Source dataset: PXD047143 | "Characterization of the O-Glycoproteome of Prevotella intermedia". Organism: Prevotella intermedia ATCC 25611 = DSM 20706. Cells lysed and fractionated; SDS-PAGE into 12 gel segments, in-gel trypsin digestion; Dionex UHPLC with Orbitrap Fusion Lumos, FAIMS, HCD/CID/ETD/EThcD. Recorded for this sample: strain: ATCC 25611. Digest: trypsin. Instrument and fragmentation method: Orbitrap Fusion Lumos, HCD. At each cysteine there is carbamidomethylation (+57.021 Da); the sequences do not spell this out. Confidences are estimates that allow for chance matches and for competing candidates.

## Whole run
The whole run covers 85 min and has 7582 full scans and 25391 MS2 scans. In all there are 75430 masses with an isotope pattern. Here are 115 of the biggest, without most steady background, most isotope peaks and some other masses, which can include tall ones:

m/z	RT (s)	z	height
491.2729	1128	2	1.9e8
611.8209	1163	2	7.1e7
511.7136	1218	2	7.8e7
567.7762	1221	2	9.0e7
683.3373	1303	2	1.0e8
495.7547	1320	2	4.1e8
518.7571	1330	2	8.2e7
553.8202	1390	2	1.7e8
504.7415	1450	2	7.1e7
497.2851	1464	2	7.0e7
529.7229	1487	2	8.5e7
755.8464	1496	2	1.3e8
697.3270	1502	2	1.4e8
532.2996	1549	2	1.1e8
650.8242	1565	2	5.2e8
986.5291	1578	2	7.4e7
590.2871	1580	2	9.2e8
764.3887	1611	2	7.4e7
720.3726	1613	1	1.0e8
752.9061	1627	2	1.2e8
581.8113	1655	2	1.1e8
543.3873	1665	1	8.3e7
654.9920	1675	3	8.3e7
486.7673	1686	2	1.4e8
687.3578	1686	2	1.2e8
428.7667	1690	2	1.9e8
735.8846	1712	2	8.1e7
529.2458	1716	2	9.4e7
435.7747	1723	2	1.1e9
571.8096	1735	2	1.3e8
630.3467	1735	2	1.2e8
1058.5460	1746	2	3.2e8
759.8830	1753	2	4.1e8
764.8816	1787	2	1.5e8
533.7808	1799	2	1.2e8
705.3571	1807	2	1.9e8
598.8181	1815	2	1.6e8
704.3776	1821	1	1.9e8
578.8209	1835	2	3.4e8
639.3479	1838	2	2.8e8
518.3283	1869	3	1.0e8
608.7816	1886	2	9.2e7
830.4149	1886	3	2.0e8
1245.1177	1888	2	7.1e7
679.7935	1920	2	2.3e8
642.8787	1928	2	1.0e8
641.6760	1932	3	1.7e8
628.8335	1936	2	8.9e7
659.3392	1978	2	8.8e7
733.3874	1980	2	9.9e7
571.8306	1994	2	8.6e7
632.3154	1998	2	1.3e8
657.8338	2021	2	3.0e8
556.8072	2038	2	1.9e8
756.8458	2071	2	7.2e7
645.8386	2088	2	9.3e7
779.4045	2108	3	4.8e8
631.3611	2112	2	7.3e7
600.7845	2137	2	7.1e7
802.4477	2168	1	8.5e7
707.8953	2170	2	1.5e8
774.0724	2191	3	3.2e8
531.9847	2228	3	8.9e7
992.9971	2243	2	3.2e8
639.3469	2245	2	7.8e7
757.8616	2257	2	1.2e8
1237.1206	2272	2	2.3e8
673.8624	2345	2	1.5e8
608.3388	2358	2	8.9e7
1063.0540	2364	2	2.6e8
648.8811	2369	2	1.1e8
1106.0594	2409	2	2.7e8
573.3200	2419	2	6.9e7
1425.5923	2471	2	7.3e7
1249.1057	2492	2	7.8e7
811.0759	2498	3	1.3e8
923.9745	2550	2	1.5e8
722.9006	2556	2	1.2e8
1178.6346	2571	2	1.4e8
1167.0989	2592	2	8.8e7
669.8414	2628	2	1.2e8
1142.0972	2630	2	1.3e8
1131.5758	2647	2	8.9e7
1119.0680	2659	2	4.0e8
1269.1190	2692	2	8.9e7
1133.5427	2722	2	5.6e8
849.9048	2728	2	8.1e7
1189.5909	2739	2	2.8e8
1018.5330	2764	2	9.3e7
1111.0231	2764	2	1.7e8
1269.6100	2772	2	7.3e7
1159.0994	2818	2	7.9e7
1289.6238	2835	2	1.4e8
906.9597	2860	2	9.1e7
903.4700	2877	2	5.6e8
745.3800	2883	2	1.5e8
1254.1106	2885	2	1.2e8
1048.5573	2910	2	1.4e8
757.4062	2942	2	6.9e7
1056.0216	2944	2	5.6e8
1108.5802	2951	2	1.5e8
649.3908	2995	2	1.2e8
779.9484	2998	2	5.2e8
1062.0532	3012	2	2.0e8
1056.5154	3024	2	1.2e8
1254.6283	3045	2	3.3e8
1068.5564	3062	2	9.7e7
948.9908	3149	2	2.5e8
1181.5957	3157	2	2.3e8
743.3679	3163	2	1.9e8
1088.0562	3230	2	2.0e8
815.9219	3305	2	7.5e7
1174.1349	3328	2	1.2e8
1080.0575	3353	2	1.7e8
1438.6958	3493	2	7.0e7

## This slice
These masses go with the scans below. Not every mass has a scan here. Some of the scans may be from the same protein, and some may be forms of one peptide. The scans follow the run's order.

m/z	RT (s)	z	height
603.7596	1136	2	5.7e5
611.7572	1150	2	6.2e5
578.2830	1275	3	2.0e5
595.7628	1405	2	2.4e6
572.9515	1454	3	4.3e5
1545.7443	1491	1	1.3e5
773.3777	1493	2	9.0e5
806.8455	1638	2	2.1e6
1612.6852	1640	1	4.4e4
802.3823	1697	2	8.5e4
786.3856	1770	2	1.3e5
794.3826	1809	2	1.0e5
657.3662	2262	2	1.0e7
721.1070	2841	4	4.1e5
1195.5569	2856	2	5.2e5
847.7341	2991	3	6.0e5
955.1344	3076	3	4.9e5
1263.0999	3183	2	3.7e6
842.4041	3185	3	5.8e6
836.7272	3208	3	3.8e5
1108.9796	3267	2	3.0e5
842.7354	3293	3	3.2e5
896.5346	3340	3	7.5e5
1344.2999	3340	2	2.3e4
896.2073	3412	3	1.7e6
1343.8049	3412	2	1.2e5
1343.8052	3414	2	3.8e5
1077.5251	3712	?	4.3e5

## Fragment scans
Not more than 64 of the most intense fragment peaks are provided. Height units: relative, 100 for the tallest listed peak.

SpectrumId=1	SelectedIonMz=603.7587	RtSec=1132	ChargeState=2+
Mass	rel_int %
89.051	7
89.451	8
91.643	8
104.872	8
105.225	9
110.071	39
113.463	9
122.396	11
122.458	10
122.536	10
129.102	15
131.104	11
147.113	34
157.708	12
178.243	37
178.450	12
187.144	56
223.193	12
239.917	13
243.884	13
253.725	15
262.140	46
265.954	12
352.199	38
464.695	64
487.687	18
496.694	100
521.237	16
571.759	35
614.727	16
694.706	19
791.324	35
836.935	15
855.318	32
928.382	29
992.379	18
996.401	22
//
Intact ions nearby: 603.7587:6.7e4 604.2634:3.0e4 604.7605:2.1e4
Rank 1: TIHDM[Oxidation]MAEDK - tentative; alternatively TIHDMM[Oxidation]AEDK - tentative
Source protein: dTDP-glucose 4,6-dehydratase (rfbB, A0A2G8IC57)
Fragment ions (first sequence):
110.071  imm. H
129.102  y1-H2O
147.113  y1
187.144  a2
262.140  y2
352.199  b3
464.695  y8-CH4SO(2+)
487.687  y8-H2O(2+)
496.694  y8(2+)
571.759  p-CH4SO(2+)
791.324  y7-CH4SO
855.318  y7
928.382  y8-CH4SO
992.379  y8
996.401  b9-CH4SO

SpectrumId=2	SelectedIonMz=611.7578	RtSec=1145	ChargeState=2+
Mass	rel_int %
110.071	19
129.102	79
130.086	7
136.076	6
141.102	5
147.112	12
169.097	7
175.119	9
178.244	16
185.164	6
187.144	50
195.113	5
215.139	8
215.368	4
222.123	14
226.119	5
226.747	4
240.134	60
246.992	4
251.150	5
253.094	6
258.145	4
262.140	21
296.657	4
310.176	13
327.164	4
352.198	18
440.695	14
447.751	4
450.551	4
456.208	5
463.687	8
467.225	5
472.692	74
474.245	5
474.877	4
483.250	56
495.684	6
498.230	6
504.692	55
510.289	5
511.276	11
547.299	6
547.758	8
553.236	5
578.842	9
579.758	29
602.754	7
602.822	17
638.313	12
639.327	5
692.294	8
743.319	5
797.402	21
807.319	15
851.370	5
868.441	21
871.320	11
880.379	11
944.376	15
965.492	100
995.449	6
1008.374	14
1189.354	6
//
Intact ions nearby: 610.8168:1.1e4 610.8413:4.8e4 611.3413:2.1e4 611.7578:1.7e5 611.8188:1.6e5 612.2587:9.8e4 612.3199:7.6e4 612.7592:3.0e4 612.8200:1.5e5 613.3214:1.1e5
Rank 1: TIHDM[Oxidation]M[Oxidation]AEDK - confident
Source protein: dTDP-glucose 4,6-dehydratase (rfbB, A0A2G8IC57)
Fragment ions:
110.071  imm. H
129.102  y1-H2O
130.086  y1-NH3
147.112  y1
187.144  a2
215.139  b2
262.140  y2
352.198  b3
467.225  b4
472.692  y8-CH4SO(2+)
495.684  y8-H2O(2+)
504.692  y8(2+)
579.758  p-CH4SO(2+)
602.754  p-H2O(2+)
692.294  y6-CH4SO
807.319  y7-CH4SO
871.320  y7
944.376  y8-CH4SO
1008.374  y8
Likely also present: EKPAGTETVYK (2+), giving b2 258.145, y2 310.176, y4 510.289, y7 797.402, y8 868.441, y9 965.492

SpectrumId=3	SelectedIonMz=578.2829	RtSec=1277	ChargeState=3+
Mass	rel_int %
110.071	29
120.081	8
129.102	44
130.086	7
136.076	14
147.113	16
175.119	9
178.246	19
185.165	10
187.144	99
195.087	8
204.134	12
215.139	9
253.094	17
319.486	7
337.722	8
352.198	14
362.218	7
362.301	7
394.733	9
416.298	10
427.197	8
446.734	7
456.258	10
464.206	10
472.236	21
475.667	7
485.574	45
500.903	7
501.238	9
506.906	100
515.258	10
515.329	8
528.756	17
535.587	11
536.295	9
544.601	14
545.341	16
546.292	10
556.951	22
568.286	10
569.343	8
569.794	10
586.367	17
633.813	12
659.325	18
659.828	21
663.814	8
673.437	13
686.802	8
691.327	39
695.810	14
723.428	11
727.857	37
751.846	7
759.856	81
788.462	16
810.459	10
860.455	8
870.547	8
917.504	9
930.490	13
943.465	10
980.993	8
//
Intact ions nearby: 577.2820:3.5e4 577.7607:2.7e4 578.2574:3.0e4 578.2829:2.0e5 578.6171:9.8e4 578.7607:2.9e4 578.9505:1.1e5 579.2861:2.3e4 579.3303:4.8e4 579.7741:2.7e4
Relative to scan 2, this peptide measures about 510.33 Da heavier. The peaks in common include scan 2's b2, b3 and y1. Moved by the same mass, divided by the ion's charge: scan 2's y8(2+) to 759.856 (y12(2+) here).
Rank 1: TIHDMM[Oxidation]AEDKELRK - leaning; alternatively TIHDM[Oxidation]MAEDKELRK - doubtful
Source protein: dTDP-glucose 4,6-dehydratase (rfbB, A0A2G8IC57)
Fragment ions (first sequence):
110.071  imm. H
129.102  y1-H2O
130.086  y1-NH3
147.113  y1
187.144  a2
215.139  b2
352.198  b3
394.733  y6(2+)
416.298  y3
506.906  y12(3+)
536.295  y9-CH4SO(2+)
544.601  y13(3+)
545.341  y4
556.951  p-CH4SO(3+)
568.286  y9(2+)
633.813  y10(2+)
659.325  y11-CH4SO(2+)
659.828  y11-CH4SO(2+) M+1
673.437  y5
691.327  y11(2+)
727.857  y12-CH4SO(2+)
759.856  y12(2+)
788.462  y6
917.504  y7
Likely also present: GGMTSHAAVVAR (2+), giving y1 175.119, y5 515.329, y6 586.367, y7 723.428, y8 810.459

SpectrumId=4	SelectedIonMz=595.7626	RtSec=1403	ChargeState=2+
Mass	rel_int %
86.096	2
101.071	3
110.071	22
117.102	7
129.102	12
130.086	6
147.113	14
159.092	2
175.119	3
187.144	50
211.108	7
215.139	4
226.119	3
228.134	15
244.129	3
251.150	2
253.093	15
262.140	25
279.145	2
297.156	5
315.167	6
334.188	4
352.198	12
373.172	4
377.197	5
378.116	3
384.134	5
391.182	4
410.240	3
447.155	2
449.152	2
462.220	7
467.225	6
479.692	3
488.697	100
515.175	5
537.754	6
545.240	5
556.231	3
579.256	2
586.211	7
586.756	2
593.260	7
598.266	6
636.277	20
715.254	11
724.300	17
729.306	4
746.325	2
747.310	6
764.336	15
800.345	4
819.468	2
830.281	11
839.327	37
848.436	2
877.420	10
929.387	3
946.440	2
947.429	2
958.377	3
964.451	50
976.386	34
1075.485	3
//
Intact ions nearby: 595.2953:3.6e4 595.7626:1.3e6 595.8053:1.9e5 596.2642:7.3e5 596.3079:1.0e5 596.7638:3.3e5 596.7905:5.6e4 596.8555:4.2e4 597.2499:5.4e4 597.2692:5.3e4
Against scan 2, the neutral mass is about 31.99 Da lighter. Recurring here: that scan's b2, b3, b4, y1 and y2. Shifted by that mass, divided by the ion's charge: that scan's y7 to 839.327, y8 to 976.386, y8(2+) to 488.697.
Rank 1: TIHDMMAEDK - confident
Source protein: dTDP-glucose 4,6-dehydratase (rfbB, A0A2G8IC57)
Fragment ions:
86.096  imm. L/I
110.071  imm. H
129.102  y1-H2O
130.086  y1-NH3
147.113  y1
187.144  a2
215.139  b2
244.129  y2-H2O
251.150  internal-IH
253.093  internal-HD
262.140  y2
334.188  b3-H2O
352.198  b3
373.172  y3-H2O
378.116  internal-DMM
384.134  internal-HDM
391.182  y3
447.155  internal-MAED
449.152  internal-DMMA
462.220  y4
467.225  b4
479.692  y8-H2O(2+)
488.697  y8(2+)
515.175  internal-HDMM
545.240  y9(2+)
586.756  p-H2O(2+)
593.260  y5
598.266  b5
724.300  y6
729.306  b6
800.345  b7
839.327  y7
929.387  b8
958.377  y8-H2O
976.386  y8
Likely also present: VQSLQGSDMAR (2+), giving y1 175.119, b2 228.134, b3 315.167, y3 377.197, y5 579.256, y6 636.277, y7 764.336, y8 877.420, y9 964.451

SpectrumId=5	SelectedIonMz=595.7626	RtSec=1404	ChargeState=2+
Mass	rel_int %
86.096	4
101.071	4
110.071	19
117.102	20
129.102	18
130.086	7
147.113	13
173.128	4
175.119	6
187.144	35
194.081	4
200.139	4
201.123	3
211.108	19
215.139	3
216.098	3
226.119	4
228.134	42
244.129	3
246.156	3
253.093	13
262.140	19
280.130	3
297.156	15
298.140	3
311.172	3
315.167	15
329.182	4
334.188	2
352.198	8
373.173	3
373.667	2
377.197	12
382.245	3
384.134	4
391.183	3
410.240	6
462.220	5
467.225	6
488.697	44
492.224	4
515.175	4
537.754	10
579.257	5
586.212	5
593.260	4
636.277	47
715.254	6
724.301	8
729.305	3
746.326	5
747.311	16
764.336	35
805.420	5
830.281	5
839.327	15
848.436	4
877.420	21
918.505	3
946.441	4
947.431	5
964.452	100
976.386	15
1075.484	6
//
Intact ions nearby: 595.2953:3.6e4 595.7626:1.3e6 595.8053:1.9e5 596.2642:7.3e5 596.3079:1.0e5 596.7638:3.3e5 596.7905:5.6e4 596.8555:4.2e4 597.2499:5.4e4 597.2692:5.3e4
The same precursor as scan 4 and at about the same time. Recurring here: that scan's y2, y3, y4, y5, y6, y7, y8 and y8(2+).
Rank 1: TIHDMMAEDK - confident
Source protein: dTDP-glucose 4,6-dehydratase (rfbB, A0A2G8IC57)
Fragment ions:
86.096  imm. L/I
110.071  imm. H
129.102  y1-H2O
130.086  y1-NH3
147.113  y1
187.144  a2
215.139  b2
244.129  y2-H2O
262.140  y2
334.188  b3-H2O
352.198  b3
373.173  y3-H2O
384.134  internal-HDM
391.183  y3
462.220  y4
467.225  b4
488.697  y8(2+)
515.175  internal-HDMM
593.260  y5
724.301  y6
729.305  b6
839.327  y7
976.386  y8
Likely also present: VQSLQGSDMAR (2+), giving y1 175.119, b2 228.134, y2 246.156, b3 315.167, y3 377.197, y4 492.224, y5 579.257, y6 636.277, y7 764.336, y8 877.420, y9 964.452

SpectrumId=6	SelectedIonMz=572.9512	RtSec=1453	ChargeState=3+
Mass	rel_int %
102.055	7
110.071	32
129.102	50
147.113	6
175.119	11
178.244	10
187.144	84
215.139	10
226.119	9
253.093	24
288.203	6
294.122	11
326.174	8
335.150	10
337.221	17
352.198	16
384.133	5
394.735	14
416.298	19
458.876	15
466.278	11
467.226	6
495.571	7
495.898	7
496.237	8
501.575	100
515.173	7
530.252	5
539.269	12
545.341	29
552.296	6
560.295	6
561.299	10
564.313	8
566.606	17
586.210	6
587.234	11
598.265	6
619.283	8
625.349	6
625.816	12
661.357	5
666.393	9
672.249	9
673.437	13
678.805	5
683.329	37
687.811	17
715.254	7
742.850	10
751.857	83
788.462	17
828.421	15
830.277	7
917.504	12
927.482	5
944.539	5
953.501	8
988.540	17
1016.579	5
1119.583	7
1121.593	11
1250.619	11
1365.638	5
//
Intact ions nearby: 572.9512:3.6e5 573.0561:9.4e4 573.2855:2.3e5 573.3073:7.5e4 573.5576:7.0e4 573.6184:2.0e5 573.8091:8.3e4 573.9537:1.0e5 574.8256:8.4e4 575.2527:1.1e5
Compared with scan 4, this peptide measures about 526.32 Da heavier. The peaks in common include that scan's b2, b3, b4, b5 and y1. Moved by the same mass: scan 4's y2 to 788.462 (y6 here), y3 to 917.504 (y7 here), y4 to 988.540 (y8 here), y5 to 1119.583 (y9 here), y6 to 1250.619 (y10 here).
Rank 1: TIHDMMAEDKELRK - confident
Source protein: dTDP-glucose 4,6-dehydratase (rfbB, A0A2G8IC57)
Fragment ions:
102.055  imm. E
110.071  imm. H
129.102  y1-H2O
147.113  y1
187.144  a2
215.139  b2
253.093  internal-HD
337.221  y5(2+)
352.198  b3
384.133  internal-HDM
394.735  y6(2+)
416.298  y3
467.226  b4
501.575  y12(3+)
515.173  internal-HDMM
539.269  y13(3+)
545.341  y4
560.295  y9(2+)
598.265  b5
625.816  y10(2+)
673.437  y5
683.329  y11(2+)
742.850  y12-H2O(2+)
751.857  y12(2+)
788.462  y6
917.504  y7
988.540  y8
1119.583  y9
1250.619  y10

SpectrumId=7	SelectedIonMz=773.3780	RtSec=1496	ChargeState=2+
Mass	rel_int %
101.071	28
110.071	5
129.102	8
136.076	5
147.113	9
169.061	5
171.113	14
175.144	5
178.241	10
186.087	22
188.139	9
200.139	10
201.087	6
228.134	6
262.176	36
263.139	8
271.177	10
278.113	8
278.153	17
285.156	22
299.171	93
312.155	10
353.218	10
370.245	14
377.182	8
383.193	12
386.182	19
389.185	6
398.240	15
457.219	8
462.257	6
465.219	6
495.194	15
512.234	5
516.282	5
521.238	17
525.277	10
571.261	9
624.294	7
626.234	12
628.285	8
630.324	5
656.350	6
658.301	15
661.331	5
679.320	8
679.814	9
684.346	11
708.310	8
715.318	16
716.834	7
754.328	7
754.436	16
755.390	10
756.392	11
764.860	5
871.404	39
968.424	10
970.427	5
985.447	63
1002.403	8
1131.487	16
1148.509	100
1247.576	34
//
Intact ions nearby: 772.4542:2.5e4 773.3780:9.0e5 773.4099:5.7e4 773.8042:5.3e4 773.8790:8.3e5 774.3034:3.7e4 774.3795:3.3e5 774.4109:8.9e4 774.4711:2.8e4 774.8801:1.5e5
Rank 1: IGQVYNVGGHNEMK - confident
Source protein: dTDP-glucose 4,6-dehydratase (rfbB, A0A2G8IC57)
Fragment ions:
101.071  imm. Q
110.071  imm. H
129.102  y1-H2O
136.076  imm. Y
147.113  y1
171.113  b2
186.087  internal-GQ
200.139  internal-QV-CO
228.134  internal-QV
263.139  internal-VY
271.177  a3
278.113  internal-YN
278.153  y2
285.156  internal-GQV
299.171  b3
370.245  a4
377.182  internal-VYN
389.185  y3-H2O
398.240  b4
521.238  y4
624.294  y11(2+)
658.301  y5
679.320  y12-H2O(2+)
679.814  y12-NH3(2+)
715.318  y6
716.834  y13(2+)
754.328  y7-H2O
764.860  p-NH3(2+)
871.404  y8
968.424  y9-NH3
985.447  y9
1131.487  y10-NH3
1148.509  y10
1247.576  y11

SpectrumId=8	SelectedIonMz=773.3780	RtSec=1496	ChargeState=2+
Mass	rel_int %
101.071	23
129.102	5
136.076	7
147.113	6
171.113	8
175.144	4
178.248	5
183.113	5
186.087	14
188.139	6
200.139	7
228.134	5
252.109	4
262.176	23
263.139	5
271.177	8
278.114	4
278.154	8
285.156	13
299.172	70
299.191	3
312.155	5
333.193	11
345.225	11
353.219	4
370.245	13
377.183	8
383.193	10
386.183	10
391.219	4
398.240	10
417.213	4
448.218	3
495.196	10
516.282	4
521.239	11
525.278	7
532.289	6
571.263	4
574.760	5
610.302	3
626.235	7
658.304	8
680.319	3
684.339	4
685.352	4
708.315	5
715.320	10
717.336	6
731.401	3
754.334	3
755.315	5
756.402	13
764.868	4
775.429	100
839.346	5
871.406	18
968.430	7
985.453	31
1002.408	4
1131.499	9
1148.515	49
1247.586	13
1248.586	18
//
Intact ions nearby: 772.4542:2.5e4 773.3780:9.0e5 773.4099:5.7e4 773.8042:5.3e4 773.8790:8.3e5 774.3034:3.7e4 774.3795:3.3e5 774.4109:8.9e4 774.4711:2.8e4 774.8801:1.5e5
Same precursor as scan 7 and at about the same time. The peaks in common include scan 7's y2, y4, y5, y6, y8, y9, y10 and y11.
Rank 1: IGQVYNVGGHNEMK - confident
Source protein: dTDP-glucose 4,6-dehydratase (rfbB, A0A2G8IC57)
Fragment ions:
101.071  imm. Q
129.102  y1-H2O
136.076  imm. Y
147.113  y1
171.113  b2
186.087  internal-GQ
200.139  internal-QV-CO
228.134  internal-QV
252.109  internal-HN
263.139  internal-VY
271.177  a3
278.114  internal-YN
278.154  y2
285.156  internal-GQV
299.172  b3
370.245  a4
377.183  internal-VYN
398.240  b4
448.218  internal-GQVY
521.239  y4
574.760  y10(2+)
658.304  y5
715.320  y6
754.334  y7-H2O
755.315  y7-NH3
756.402  b7-H2O
764.868  p-NH3(2+)
871.406  y8
968.430  y9-NH3
985.453  y9
1131.499  y10-NH3
1148.515  y10
1247.586  y11
1248.586  y11 M+1

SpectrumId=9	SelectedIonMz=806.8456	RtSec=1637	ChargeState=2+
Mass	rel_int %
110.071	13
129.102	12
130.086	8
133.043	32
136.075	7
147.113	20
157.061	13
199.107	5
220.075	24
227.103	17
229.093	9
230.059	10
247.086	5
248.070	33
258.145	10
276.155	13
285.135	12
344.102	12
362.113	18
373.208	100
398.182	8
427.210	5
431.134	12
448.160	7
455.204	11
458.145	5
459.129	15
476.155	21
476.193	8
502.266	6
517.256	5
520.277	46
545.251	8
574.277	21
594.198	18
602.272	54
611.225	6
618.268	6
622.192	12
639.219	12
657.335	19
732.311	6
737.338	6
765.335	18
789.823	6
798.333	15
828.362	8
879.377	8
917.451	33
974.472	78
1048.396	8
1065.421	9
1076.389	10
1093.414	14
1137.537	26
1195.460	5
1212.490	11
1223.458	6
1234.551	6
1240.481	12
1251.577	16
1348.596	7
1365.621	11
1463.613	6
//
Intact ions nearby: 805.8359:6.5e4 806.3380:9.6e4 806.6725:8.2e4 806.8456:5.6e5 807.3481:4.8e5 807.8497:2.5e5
Rank 1: CSNNYGPYHFPEK - confident
Source protein: dTDP-glucose 4,6-dehydratase (rfbB, A0A2G8IC57)
Fragment ions:
110.071  imm. H
129.102  y1-H2O
130.086  y1-NH3
133.043  a1
136.075  imm. Y
147.113  y1
199.107  internal-PE-CO
220.075  a2
227.103  internal-PE
229.093  internal-NN
230.059  b2-H2O
248.070  b2
258.145  y2-H2O
276.155  y2
285.135  internal-HF
344.102  b3-H2O
362.113  b3
373.208  y3
398.182  internal-PYH
448.160  a4
455.204  internal-GPYH
458.145  b4-H2O
459.129  b4-NH3
476.155  b4
502.266  y4-H2O
520.277  y4
545.251  internal-PYHF
611.225  a5
622.192  b5-NH3
639.219  b5
657.335  y5
798.333  p-NH3(2+)
917.451  y7
974.472  y8
1065.421  a9
1076.389  b9-NH3
1093.414  b9
1137.537  y9
1212.490  a10
1223.458  b10-NH3
1234.551  y10-NH3
1240.481  b10
1251.577  y10
1348.596  y11-NH3
1365.621  y11

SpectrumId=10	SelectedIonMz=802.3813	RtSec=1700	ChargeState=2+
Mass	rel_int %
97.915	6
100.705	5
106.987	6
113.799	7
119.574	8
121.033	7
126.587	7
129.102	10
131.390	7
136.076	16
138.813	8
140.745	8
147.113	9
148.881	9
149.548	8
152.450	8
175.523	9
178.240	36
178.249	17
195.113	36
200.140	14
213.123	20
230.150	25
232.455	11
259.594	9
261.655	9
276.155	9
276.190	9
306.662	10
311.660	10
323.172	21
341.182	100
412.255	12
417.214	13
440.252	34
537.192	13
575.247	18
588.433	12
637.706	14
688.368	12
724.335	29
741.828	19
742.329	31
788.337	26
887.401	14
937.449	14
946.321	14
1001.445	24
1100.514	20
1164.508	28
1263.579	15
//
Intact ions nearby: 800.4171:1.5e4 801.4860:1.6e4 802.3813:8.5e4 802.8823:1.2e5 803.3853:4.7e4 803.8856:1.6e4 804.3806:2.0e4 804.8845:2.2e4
Rank 1: [Acetyl]-IGQVYNVGGHNEM[Oxidation]K - fairly confident
Source protein: dTDP-glucose 4,6-dehydratase (rfbB, A0A2G8IC57)
Fragment ions:
129.102  y1-H2O
136.076  imm. Y
147.113  y1
195.113  b2-H2O
213.123  b2
230.150  y2-CH4SO
323.172  b3-H2O
341.182  b3
412.255  a4
440.252  b4
724.335  y7-CH4SO
788.337  y7
887.401  y8
937.449  y9-CH4SO
1001.445  y9
1100.514  y10-CH4SO
1164.508  y10
1263.579  y11

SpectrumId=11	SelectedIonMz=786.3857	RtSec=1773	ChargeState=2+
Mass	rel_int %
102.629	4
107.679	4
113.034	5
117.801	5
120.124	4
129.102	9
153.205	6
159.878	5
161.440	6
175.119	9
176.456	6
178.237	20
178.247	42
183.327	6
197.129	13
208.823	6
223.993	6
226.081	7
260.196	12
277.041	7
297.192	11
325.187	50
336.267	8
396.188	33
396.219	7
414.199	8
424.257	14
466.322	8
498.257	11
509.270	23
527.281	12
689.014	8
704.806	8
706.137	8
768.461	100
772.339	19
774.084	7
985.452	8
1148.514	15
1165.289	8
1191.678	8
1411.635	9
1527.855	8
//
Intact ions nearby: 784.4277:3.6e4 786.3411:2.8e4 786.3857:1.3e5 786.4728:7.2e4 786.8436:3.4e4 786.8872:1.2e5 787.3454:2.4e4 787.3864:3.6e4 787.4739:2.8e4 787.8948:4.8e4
Rank 1: [Delta:H(2)C(2)]-IGQVYNVGGHNEMK - tentative
Source protein: dTDP-glucose 4,6-dehydratase (rfbB, A0A2G8IC57), if the peptide is right
Fragment ions:
129.102  y1-H2O
197.129  b2
297.192  a3
325.187  b3
424.257  b4
772.339  y7
985.452  y9
1148.514  y10

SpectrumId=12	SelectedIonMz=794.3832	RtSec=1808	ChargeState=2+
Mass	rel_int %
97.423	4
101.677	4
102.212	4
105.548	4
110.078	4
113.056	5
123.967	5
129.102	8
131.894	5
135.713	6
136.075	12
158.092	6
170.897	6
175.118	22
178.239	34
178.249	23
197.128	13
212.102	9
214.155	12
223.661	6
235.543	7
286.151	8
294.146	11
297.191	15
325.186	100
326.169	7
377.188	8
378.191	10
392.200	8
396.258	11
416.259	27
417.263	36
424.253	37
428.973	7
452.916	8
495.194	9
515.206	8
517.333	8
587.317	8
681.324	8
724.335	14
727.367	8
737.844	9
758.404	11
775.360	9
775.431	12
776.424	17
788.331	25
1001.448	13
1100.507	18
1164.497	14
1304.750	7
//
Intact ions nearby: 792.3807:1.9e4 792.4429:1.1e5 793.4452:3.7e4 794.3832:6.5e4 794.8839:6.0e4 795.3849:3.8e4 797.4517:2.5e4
Rank 1: [Delta:H(2)C(2)]-IGQVYNVGGHNEM[Oxidation]K - tentative
Source protein: dTDP-glucose 4,6-dehydratase (rfbB, A0A2G8IC57), if the peptide is right
Fragment ions:
129.102  y1-H2O
136.075  imm. Y
197.128  b2
294.146  y2
297.191  a3
325.186  b3
396.258  a4
424.253  b4
587.317  b5
724.335  y7-CH4SO
788.331  y7
1001.448  y9
1100.507  y10-CH4SO
1164.497  y10

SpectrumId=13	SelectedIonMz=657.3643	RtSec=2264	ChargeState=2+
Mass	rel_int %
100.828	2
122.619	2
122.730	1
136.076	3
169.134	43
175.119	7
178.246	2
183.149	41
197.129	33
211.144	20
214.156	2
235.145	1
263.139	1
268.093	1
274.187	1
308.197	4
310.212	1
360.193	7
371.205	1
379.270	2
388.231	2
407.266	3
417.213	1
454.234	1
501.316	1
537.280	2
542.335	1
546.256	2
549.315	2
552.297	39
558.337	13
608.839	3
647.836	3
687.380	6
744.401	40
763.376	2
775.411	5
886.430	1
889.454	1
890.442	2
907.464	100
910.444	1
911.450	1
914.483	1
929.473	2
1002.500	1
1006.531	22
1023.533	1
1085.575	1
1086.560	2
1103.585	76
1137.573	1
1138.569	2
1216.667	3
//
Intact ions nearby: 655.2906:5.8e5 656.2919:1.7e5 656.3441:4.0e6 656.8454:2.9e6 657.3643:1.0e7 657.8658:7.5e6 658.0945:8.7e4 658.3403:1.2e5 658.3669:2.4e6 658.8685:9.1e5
Rank 1: PLPVYGEGLNVR - confident
Source protein: dTDP-glucose 4,6-dehydratase (rfbB, A0A2G8IC57)
Fragment ions:
136.076  imm. Y
169.134  internal-PV-CO
175.119  y1
183.149  a2
197.129  internal-PV
211.144  b2
235.145  internal-VY-CO
263.139  internal-VY
274.187  y2
308.197  b3
310.212  internal-LPV
360.193  internal-PVY
371.205  y3-NH3
379.270  a4
388.231  y3
407.266  b4
417.213  internal-PVYG
454.234  y8(2+)
501.316  y4
546.256  internal-PVYGE
552.297  y10(2+)
558.337  y5
608.839  y11(2+)
687.380  y6
744.401  y7
889.454  y8-H2O
890.442  y8-NH3
907.464  y8
1006.531  y9
1085.575  y10-H2O
1086.560  y10-NH3
1103.585  y10
1216.667  y11

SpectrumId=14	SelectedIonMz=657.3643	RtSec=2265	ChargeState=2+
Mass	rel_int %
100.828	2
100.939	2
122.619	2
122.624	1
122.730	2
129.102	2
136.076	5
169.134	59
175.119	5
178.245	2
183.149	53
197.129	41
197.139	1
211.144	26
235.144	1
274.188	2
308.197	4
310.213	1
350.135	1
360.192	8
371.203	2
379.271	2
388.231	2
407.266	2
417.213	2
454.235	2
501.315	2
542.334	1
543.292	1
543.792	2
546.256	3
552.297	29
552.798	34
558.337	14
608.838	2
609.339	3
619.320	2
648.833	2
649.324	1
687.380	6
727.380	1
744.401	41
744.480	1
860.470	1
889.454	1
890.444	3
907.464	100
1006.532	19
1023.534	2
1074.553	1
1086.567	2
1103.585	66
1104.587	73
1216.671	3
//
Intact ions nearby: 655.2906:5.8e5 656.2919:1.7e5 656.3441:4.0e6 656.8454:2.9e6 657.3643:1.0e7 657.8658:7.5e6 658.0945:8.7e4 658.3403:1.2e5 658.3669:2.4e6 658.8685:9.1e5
The same precursor as scan 13 and at about the same time. Recurring here: that scan's y7, y8, y8(2+), y9, y10, y10(2+), y11 and y11(2+).
Rank 1: PLPVYGEGLNVR - confident
Source protein: dTDP-glucose 4,6-dehydratase (rfbB, A0A2G8IC57)
Fragment ions:
136.076  imm. Y
169.134  internal-PV-CO
175.119  y1
183.149  a2
197.129  internal-PV
211.144  b2
274.188  y2
308.197  b3
310.213  internal-LPV
350.135  internal-YGE
360.192  internal-PVY
371.203  y3-NH3
379.271  a4
388.231  y3
407.266  b4
417.213  internal-PVYG
454.235  y8(2+)
501.315  y4
543.292  y10-H2O(2+)
543.792  y10-H2O(2+) M+1
546.256  internal-PVYGE
552.297  y10(2+)
552.798  y10(2+) M+1
558.337  y5
608.838  y11(2+)
609.339  b6-H2O
687.380  y6
727.380  y7-NH3
744.401  y7
889.454  y8-H2O
890.444  y8-NH3
907.464  y8
1006.532  y9
1086.567  y10-NH3
1103.585  y10
1104.587  y10 M+1
1216.671  y11

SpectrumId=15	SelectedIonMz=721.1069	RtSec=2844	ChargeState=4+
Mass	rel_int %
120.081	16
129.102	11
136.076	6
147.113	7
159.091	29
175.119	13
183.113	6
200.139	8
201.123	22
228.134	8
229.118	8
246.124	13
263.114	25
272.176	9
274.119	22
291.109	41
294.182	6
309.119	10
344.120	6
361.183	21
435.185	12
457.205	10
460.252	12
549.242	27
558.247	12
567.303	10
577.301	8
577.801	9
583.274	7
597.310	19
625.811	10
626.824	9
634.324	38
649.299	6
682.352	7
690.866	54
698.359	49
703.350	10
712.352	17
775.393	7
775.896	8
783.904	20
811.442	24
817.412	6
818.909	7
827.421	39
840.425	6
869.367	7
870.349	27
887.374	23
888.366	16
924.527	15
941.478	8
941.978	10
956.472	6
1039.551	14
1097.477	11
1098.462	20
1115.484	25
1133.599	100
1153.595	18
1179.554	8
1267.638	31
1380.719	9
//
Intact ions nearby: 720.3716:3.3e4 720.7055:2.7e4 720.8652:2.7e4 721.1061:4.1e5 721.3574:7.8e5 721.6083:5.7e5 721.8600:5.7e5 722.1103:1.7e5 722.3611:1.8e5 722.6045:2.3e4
Rank 1: QVKDEN[Deamidated]GDIDISWINNDLITHVADR - fairly confident
Source protein: dTDP-glucose 4,6-dehydratase (rfbB, A0A2G8IC57)
Fragment ions:
159.091  imm. W
175.119  y1
183.113  internal-IS-H2O
200.139  a2
201.123  internal-IS
228.134  b2
229.118  internal-DI
246.124  internal-SW-CO
274.119  internal-SW
344.120  internal-NND
361.183  y3
435.185  b8-H2O(2+)
457.205  internal-INND
460.252  y4
549.242  b10-H2O(2+)
558.247  b10(2+)
577.301  y10(2+)
577.801  y10(2+) M+1
583.274  b5-NH3
597.310  y5
625.811  y11-NH3(2+)
634.324  y11(2+)
649.299  b12-H2O(2+)
682.352  y12-NH3(2+)
690.866  y12(2+)
698.359  y6
775.393  y13-NH3(2+)
775.896  y13-NH3(2+) M+1
783.904  y13(2+)
811.442  y7
818.909  y14-NH3(2+)
827.421  y14(2+)
869.367  b8-H2O
870.349  b8-NH3
887.374  b8
924.527  y8
941.478  y16(2+)
941.978  y16(2+) M+1
1039.551  y9
1097.477  b10-H2O
1098.462  b10-NH3
1115.484  b10
1153.595  y10
1267.638  y11
1380.719  y12

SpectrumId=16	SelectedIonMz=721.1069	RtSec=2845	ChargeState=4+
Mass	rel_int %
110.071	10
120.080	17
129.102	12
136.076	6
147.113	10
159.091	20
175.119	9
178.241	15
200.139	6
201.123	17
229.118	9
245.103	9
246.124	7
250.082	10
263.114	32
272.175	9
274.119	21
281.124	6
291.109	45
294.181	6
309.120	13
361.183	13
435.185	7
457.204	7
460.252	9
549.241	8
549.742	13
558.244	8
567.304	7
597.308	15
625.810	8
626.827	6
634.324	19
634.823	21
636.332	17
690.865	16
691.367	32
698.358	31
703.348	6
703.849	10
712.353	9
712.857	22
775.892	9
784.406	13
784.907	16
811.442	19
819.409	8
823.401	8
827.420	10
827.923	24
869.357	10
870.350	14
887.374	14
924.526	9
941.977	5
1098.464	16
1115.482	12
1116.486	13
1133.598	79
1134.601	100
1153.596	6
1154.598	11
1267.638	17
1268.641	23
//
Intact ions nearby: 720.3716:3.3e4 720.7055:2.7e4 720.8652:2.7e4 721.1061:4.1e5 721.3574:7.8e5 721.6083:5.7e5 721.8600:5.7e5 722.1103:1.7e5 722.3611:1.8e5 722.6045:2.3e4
The same precursor as scan 15 and at about the same time. Shared peaks include that scan's y6, y7, y8, y10, y11, y11(2+), y12(2+) and y14(2+).
Rank 1: QVKDEN[Deamidated]GDIDISWINNDLITHVADR - fairly confident; alternatively Q[Deamidated]VKDENGDIDISWINNDLITHVADR - doubtful
Source protein: dTDP-glucose 4,6-dehydratase (rfbB, A0A2G8IC57)
Fragment ions (first sequence):
110.071  imm. H
159.091  imm. W
175.119  y1
200.139  a2
361.183  y3
435.185  b8-H2O(2+)
457.204  internal-INND
460.252  y4
549.241  b10-H2O(2+)
558.244  b10(2+)
597.308  y5
625.810  y11-NH3(2+)
634.324  y11(2+)
634.823  y11(2+) M+1
690.865  y12(2+)
698.358  y6
811.442  y7
827.420  y14(2+)
869.357  b8-H2O
870.350  b8-NH3
887.374  b8
924.526  y8
1098.464  b10-NH3
1115.482  b10
1116.486  b10 M+1
1153.596  y10
1267.638  y11
1268.641  y11 M+1

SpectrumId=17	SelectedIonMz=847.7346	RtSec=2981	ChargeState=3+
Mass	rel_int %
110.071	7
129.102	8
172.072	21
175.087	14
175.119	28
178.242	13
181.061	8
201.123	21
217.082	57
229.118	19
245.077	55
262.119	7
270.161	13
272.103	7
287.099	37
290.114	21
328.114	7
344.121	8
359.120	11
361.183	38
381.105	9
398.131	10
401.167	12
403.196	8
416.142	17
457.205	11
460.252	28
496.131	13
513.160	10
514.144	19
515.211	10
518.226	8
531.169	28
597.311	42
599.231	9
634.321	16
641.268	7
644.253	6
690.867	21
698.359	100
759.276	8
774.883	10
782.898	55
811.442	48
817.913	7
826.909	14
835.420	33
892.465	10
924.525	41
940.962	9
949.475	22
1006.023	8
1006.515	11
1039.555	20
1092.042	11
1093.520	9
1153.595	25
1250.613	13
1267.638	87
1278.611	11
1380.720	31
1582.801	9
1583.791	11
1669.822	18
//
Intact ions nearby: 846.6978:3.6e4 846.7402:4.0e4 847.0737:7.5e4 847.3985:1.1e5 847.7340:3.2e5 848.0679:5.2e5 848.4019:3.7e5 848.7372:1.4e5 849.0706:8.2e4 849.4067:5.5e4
Relative to scan 15, the neutral mass is about 340.22 Da lighter. The peaks in common include scan 15's y7, y8, y9, y10, y11, y11(2+), y12 and y12(2+).
Rank 1: DENGDIDISW[Oxidation]INNDLITHVADR - fairly confident
Source protein: dTDP-glucose 4,6-dehydratase (rfbB, A0A2G8IC57)
Fragment ions:
110.071  imm. H
172.072  internal-NG
175.119  y1
201.123  internal-IS
217.082  a2
229.118  internal-DI
245.077  b2
262.119  internal-SW[Oxidation]-CO
272.103  internal-SW[Oxidation]-H2O
287.099  internal-NGD
290.114  internal-SW[Oxidation]
344.121  internal-NND
359.120  b3
361.183  y3
398.131  b4-H2O
401.167  internal-GDID
403.196  internal-ISW[Oxidation]
416.142  b4
457.205  internal-INND
460.252  y4
513.160  b5-H2O
514.144  b5-NH3
518.226  internal-DISW[Oxidation]
531.169  b5
597.311  y5
634.321  y11(2+)
644.253  b6
690.867  y12(2+)
698.359  y6
759.276  b7
782.898  y13-H2O(2+)
811.442  y7
826.909  y14-NH3(2+)
835.420  y14(2+)
924.525  y8
940.962  y16-NH3(2+)
949.475  y16(2+)
1006.023  y17(2+)
1039.555  y9
1092.042  y19(2+)
1153.595  y10
1250.613  y11-NH3
1267.638  y11
1380.720  y12
1582.801  y13
1583.791  y13 M+1
1669.822  y14

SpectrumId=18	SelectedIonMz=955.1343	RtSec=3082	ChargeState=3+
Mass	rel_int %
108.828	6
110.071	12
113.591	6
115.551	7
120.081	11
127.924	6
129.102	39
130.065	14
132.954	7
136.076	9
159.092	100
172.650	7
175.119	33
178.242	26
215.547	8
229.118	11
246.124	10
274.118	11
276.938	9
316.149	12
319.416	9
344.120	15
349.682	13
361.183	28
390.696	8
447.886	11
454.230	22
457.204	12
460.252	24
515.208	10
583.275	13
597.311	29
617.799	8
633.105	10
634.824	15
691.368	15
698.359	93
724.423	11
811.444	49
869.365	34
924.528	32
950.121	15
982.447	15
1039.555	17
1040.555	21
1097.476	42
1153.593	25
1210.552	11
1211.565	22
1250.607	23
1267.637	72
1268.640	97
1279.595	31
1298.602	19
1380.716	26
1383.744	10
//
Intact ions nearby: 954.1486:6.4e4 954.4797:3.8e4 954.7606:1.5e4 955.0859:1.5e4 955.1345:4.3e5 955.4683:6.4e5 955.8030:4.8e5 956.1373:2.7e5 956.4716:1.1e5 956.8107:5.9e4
Against scan 15, this peptide measures about 18.02 Da lighter. The peaks in common include scan 15's y5, y6, y7, y8, y9, y10, y11 and y12. Moved by the same mass: that scan's b8 to 869.365, b10 to 1097.476.
Rank 1: [Gln->pyro-Glu]-QVKDENGDIDISWINNDLITHVADR - confident
Source protein: dTDP-glucose 4,6-dehydratase (rfbB, A0A2G8IC57)
Fragment ions:
110.071  imm. H
159.092  imm. W
175.119  y1
229.118  internal-DI
246.124  internal-SW-CO
274.118  internal-SW
316.149  internal-DIS
344.120  internal-NND
349.682  y6(2+)
361.183  y3
454.230  b4
457.204  internal-INND
460.252  y4
583.275  b5
597.311  y5
698.359  y6
811.444  y7
869.365  b8
924.528  y8
982.447  b9
1039.555  y9
1040.555  y9 M+1
1097.476  b10
1153.593  y10
1210.552  b11
1250.607  y11-NH3
1267.637  y11
1268.640  y11 M+1
1380.716  y12

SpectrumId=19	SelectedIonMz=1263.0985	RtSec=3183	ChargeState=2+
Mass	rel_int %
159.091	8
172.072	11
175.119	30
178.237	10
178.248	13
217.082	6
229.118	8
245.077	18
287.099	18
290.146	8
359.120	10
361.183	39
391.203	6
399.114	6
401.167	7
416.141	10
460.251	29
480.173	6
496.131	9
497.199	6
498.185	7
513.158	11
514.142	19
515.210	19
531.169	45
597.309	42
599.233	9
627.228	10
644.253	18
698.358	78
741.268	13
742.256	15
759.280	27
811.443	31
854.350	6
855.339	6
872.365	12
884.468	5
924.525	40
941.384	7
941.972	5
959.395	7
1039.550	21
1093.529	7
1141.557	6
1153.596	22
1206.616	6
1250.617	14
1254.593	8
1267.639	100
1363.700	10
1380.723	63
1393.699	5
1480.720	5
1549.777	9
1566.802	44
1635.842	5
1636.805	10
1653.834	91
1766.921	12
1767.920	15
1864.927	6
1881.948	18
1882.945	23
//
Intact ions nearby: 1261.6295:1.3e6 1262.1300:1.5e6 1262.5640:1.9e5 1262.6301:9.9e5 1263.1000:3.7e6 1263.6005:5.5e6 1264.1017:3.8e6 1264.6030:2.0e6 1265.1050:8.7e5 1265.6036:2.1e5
Compared with scan 17, the neutral mass is about 16.00 Da lighter. Recurring here: that scan's y5, y6, y7, y8, y9, y10, y11 and y12. Shifted by that mass: that scan's y13 to 1566.802, y14 to 1653.834.
Rank 1: DENGDIDISWINNDLITHVADR - confident
Source protein: dTDP-glucose 4,6-dehydratase (rfbB, A0A2G8IC57)
Fragment ions:
159.091  imm. W
172.072  internal-NG
175.119  y1
217.082  a2
229.118  internal-DI
245.077  b2
287.099  internal-NGD
290.146  y2
359.120  b3
361.183  y3
399.114  b4-NH3
401.167  internal-GDID
416.141  b4
460.251  y4
513.158  b5-H2O
514.142  b5-NH3
531.169  b5
597.309  y5
627.228  b6-NH3
644.253  b6
698.358  y6
741.268  b7-H2O
742.256  b7-NH3
759.280  b7
811.443  y7
854.350  b8-H2O
855.339  b8-NH3
872.365  b8
924.525  y8
941.384  b9-H2O
959.395  b9
1039.550  y9
1153.596  y10
1250.617  y11-NH3
1254.593  p-NH3(2+)
1267.639  y11
1363.700  y12-NH3
1380.723  y12
1549.777  y13-NH3
1566.802  y13
1636.805  y14-NH3
1653.834  y14
1766.921  y15
1767.920  y15 M+1
1864.927  y16-NH3
1881.948  y16
1882.945  y16 M+1

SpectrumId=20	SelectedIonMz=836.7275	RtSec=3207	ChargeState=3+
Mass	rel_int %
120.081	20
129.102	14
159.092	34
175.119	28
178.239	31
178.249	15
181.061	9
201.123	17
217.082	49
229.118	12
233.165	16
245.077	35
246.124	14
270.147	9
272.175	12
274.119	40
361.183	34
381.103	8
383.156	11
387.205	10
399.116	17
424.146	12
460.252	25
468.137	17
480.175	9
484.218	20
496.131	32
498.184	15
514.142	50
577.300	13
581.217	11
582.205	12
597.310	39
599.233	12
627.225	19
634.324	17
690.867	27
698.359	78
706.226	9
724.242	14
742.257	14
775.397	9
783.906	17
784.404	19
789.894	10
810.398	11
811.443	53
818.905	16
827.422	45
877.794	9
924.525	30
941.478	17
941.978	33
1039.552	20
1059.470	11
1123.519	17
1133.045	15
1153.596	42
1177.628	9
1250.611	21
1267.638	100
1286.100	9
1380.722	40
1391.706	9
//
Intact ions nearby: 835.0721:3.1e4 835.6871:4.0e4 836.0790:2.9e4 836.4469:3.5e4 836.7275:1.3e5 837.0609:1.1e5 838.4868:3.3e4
Compared with scan 19, this peptide measures about 17.02 Da lighter. Shared peaks include that scan's y5, y6, y7, y8, y9, y10, y11 and y12. Moved by the same mass: scan 19's b4 to 399.116, b5 to 514.142, b6 to 627.225, b7 to 742.257.
Rank 1: DEN[Ammonia-loss]GDIDISWINNDLITHVADR - leaning
Source protein: dTDP-glucose 4,6-dehydratase (rfbB, A0A2G8IC57), if the peptide is right
Fragment ions:
159.092  imm. W
175.119  y1
201.123  internal-IS
217.082  a2
229.118  internal-DI
245.077  b2
246.124  internal-SW-CO
274.119  internal-SW
361.183  y3
381.103  b4-H2O
383.156  internal-N[Ammonia-loss]GDI
387.205  internal-ISW
399.116  b4
460.252  y4
496.131  b5-H2O
514.142  b5
577.300  y10(2+)
597.310  y5
599.233  a6
627.225  b6
634.324  y11(2+)
690.867  y12(2+)
698.359  y6
724.242  b7-H2O
742.257  b7
775.397  y13-NH3(2+)
783.906  y13(2+)
784.404  y13(2+) M+1
811.443  y7
818.905  y14-NH3(2+)
827.422  y14(2+)
924.525  y8
941.478  y16(2+)
941.978  y16(2+) M+1
1039.552  y9
1153.596  y10
1250.611  y11-NH3
1267.638  y11
1380.722  y12

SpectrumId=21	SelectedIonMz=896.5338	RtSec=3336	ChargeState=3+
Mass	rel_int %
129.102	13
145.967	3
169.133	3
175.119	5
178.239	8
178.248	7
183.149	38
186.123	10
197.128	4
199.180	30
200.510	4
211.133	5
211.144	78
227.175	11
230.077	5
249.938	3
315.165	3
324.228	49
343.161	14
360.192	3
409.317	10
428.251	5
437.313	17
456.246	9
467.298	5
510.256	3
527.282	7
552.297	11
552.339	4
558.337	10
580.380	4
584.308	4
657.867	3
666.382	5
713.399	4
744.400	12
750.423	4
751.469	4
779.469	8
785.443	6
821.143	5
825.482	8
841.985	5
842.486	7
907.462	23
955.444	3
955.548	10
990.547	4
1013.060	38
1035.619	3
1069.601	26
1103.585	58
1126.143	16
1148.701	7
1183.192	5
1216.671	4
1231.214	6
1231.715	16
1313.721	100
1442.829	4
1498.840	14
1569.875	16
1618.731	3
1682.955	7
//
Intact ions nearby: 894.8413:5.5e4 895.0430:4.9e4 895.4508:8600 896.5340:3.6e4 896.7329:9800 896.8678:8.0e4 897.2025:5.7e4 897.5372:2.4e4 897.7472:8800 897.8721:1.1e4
Compared with scan 13, this peptide measures about 1373.87 Da heavier. The peaks in common include scan 13's y1, y5, y7, y8, y10, y10(2+) and y11.
Rank 1: LIPLIIN[Deamidated]NILAGKPLPVYGEGLNVR - fairly confident
Source protein: dTDP-glucose 4,6-dehydratase (rfbB, A0A2G8IC57)
Fragment ions:
169.133  internal-PV-CO
175.119  y1
183.149  internal-IP-CO
186.123  internal-GK
197.128  internal-PV
199.180  a2
211.144  internal-IP
227.175  b2
230.077  internal-N[Deamidated]N
324.228  b3
343.161  internal-IN[Deamidated]N
360.192  internal-PVY
409.317  a4
437.313  b4
456.246  internal-IIN[Deamidated]N
552.297  y10(2+)
552.339  internal-PLIIN[Deamidated]
558.337  y5
666.382  internal-PLIIN[Deamidated]N
744.400  y7
785.443  y15(2+)
821.143  y23(3+)
841.985  y16(2+)
842.486  y16(2+) M+1
907.462  y8
955.548  y18(2+)
1013.060  y19(2+)
1069.601  y20(2+)
1103.585  y10
1126.143  y21(2+)
1216.671  y11
1231.214  y23(2+)
1231.715  y23(2+) M+1
1313.721  y12
1498.840  y14
1569.875  y15
1682.955  y16

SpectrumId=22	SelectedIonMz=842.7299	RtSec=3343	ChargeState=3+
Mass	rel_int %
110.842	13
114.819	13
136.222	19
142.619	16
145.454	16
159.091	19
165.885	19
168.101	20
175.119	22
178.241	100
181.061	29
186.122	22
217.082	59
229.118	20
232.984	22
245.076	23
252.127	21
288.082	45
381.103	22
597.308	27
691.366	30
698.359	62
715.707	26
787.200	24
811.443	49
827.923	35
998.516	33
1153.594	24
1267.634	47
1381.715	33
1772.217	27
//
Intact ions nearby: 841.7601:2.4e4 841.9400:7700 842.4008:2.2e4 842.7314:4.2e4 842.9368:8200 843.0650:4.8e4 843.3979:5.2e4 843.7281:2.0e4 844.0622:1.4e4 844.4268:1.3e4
Rank 1: DENGDIDISWIN[Deamidated]NDLITHVADR - tentative; alternatively DEN[Deamidated]GDIDISWINNDLITHVADR - doubtful
Source protein: dTDP-glucose 4,6-dehydratase (rfbB, A0A2G8IC57), if the peptide is right
Fragment ions (first sequence):
159.091  imm. W
175.119  y1
217.082  a2
229.118  internal-DI
245.076  b2
597.308  y5
691.366  y12(2+)
698.359  y6
811.443  y7
827.923  y14(2+)
998.516  y17(2+)
1153.594  y10
1381.715  y12

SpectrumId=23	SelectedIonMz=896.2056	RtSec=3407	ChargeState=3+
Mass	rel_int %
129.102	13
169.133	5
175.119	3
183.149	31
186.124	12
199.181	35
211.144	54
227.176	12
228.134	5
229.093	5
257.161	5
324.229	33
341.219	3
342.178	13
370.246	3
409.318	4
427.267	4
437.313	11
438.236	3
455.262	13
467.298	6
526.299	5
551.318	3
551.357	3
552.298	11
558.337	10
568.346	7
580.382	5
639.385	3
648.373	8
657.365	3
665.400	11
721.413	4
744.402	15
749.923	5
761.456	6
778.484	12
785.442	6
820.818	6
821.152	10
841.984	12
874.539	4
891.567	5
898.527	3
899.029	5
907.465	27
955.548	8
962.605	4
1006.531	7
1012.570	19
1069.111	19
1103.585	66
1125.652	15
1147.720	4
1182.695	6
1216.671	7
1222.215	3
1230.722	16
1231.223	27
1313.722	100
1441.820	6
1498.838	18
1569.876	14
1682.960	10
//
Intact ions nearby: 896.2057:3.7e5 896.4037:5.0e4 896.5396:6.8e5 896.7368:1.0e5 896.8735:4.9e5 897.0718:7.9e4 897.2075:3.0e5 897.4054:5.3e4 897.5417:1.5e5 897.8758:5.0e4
Against scan 21, the neutral mass is about 0.98 Da lighter. The peaks in common include that scan's y11, y12, y14, y15, y15(2+), y16, y16(2+) and y18(2+). Shifted by that mass, divided by the ion's charge: scan 21's y19(2+) to 1012.570, y20(2+) to 1069.111, y21(2+) to 1125.652, y23(2+) to 1230.722, y23(3+) to 820.818.
Rank 1: LIPLIINNILAGKPLPVYGEGLNVR - confident
Source protein: dTDP-glucose 4,6-dehydratase (rfbB, A0A2G8IC57)
Fragment ions:
175.119  y1
183.149  internal-IP-CO
186.124  internal-GK
199.181  a2
211.144  internal-IP
227.176  b2
228.134  internal-IN
229.093  internal-NN
257.161  y2-NH3
324.229  b3
341.219  internal-IIN
342.178  internal-INN
370.246  internal-LAGK
409.318  a4
437.313  b4
455.262  internal-IINN
551.357  internal-PLIIN
552.298  y10(2+)
558.337  y5
657.365  y12(2+)
665.400  internal-PLIINN
721.413  y13(2+)
744.402  y7
749.923  y14(2+)
785.442  y15(2+)
820.818  y23(3+)
821.152  y23(3+) M+1
841.984  y16(2+)
874.539  b8-NH3
891.567  b8
898.527  y17(2+)
899.029  y17(2+) M+1
907.465  y8
955.548  y18(2+)
1006.531  y9
1012.570  y19(2+)
1069.111  y20(2+)
1103.585  y10
1125.652  y21(2+)
1216.671  y11
1222.215  y23-NH3(2+)
1230.722  y23(2+)
1231.223  y23(2+) M+1
1313.722  y12
1441.820  y13
1498.838  y14
1569.876  y15
1682.960  y16

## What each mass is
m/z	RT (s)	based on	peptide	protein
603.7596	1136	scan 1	TIHDM[Oxidation]MAEDK (site uncertain)	rfbB
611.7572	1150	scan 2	TIHDM[Oxidation]M[Oxidation]AEDK	rfbB
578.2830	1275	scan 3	TIHDMM[Oxidation]AEDKELRK (site uncertain)	rfbB
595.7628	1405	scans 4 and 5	TIHDMMAEDK	rfbB
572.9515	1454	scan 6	TIHDMMAEDKELRK	rfbB
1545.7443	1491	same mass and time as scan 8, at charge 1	IGQVYNVGGHNEMK	rfbB
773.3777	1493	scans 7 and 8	IGQVYNVGGHNEMK	rfbB
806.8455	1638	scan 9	CSNNYGPYHFPEK	rfbB
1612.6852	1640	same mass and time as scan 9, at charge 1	CSNNYGPYHFPEK	rfbB
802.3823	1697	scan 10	[Acetyl]-IGQVYNVGGHNEM[Oxidation]K	rfbB
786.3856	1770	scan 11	[Delta:H(2)C(2)]-IGQVYNVGGHNEMK (only a guess)	rfbB, if the peptide is right
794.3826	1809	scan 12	[Delta:H(2)C(2)]-IGQVYNVGGHNEM[Oxidation]K (only a guess)	rfbB, if the peptide is right
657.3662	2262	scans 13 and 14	PLPVYGEGLNVR	rfbB
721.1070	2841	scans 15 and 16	QVKDEN[Deamidated]GDIDISWINNDLITHVADR	rfbB
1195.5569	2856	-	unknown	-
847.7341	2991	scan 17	DENGDIDISW[Oxidation]INNDLITHVADR	rfbB
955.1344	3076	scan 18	[Gln->pyro-Glu]-QVKDENGDIDISWINNDLITHVADR	rfbB
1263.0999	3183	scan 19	DENGDIDISWINNDLITHVADR	rfbB
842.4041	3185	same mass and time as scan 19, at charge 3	DENGDIDISWINNDLITHVADR	rfbB
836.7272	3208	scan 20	DEN[Ammonia-loss]GDIDISWINNDLITHVADR (uncertain)	rfbB, if the peptide is right
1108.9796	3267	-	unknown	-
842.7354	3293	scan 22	DENGDIDISWIN[Deamidated]NDLITHVADR (only a guess)	rfbB, if the peptide is right
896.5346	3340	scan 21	LIPLIIN[Deamidated]NILAGKPLPVYGEGLNVR	rfbB
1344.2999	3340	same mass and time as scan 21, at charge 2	LIPLIIN[Deamidated]NILAGKPLPVYGEGLNVR	rfbB
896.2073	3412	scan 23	LIPLIINNILAGKPLPVYGEGLNVR	rfbB
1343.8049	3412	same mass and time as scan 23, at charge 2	LIPLIINNILAGKPLPVYGEGLNVR	rfbB
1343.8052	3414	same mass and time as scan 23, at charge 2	LIPLIINNILAGKPLPVYGEGLNVR	rfbB
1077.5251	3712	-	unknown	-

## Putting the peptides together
- Scans 1, 2, 3, 4, 5, 6, 7, 8, 9, 10, 13, 14, 15, 16, 17, 18, 19, 21 and 23: 8 peptides of dTDP-glucose 4,6-dehydratase (rfbB, A0A2G8IC57). These scans cover residues 195-232, 253-266, 277-290 and 295-319 of its 382 residues. Scans 11, 12, 20 and 22 may belong here too.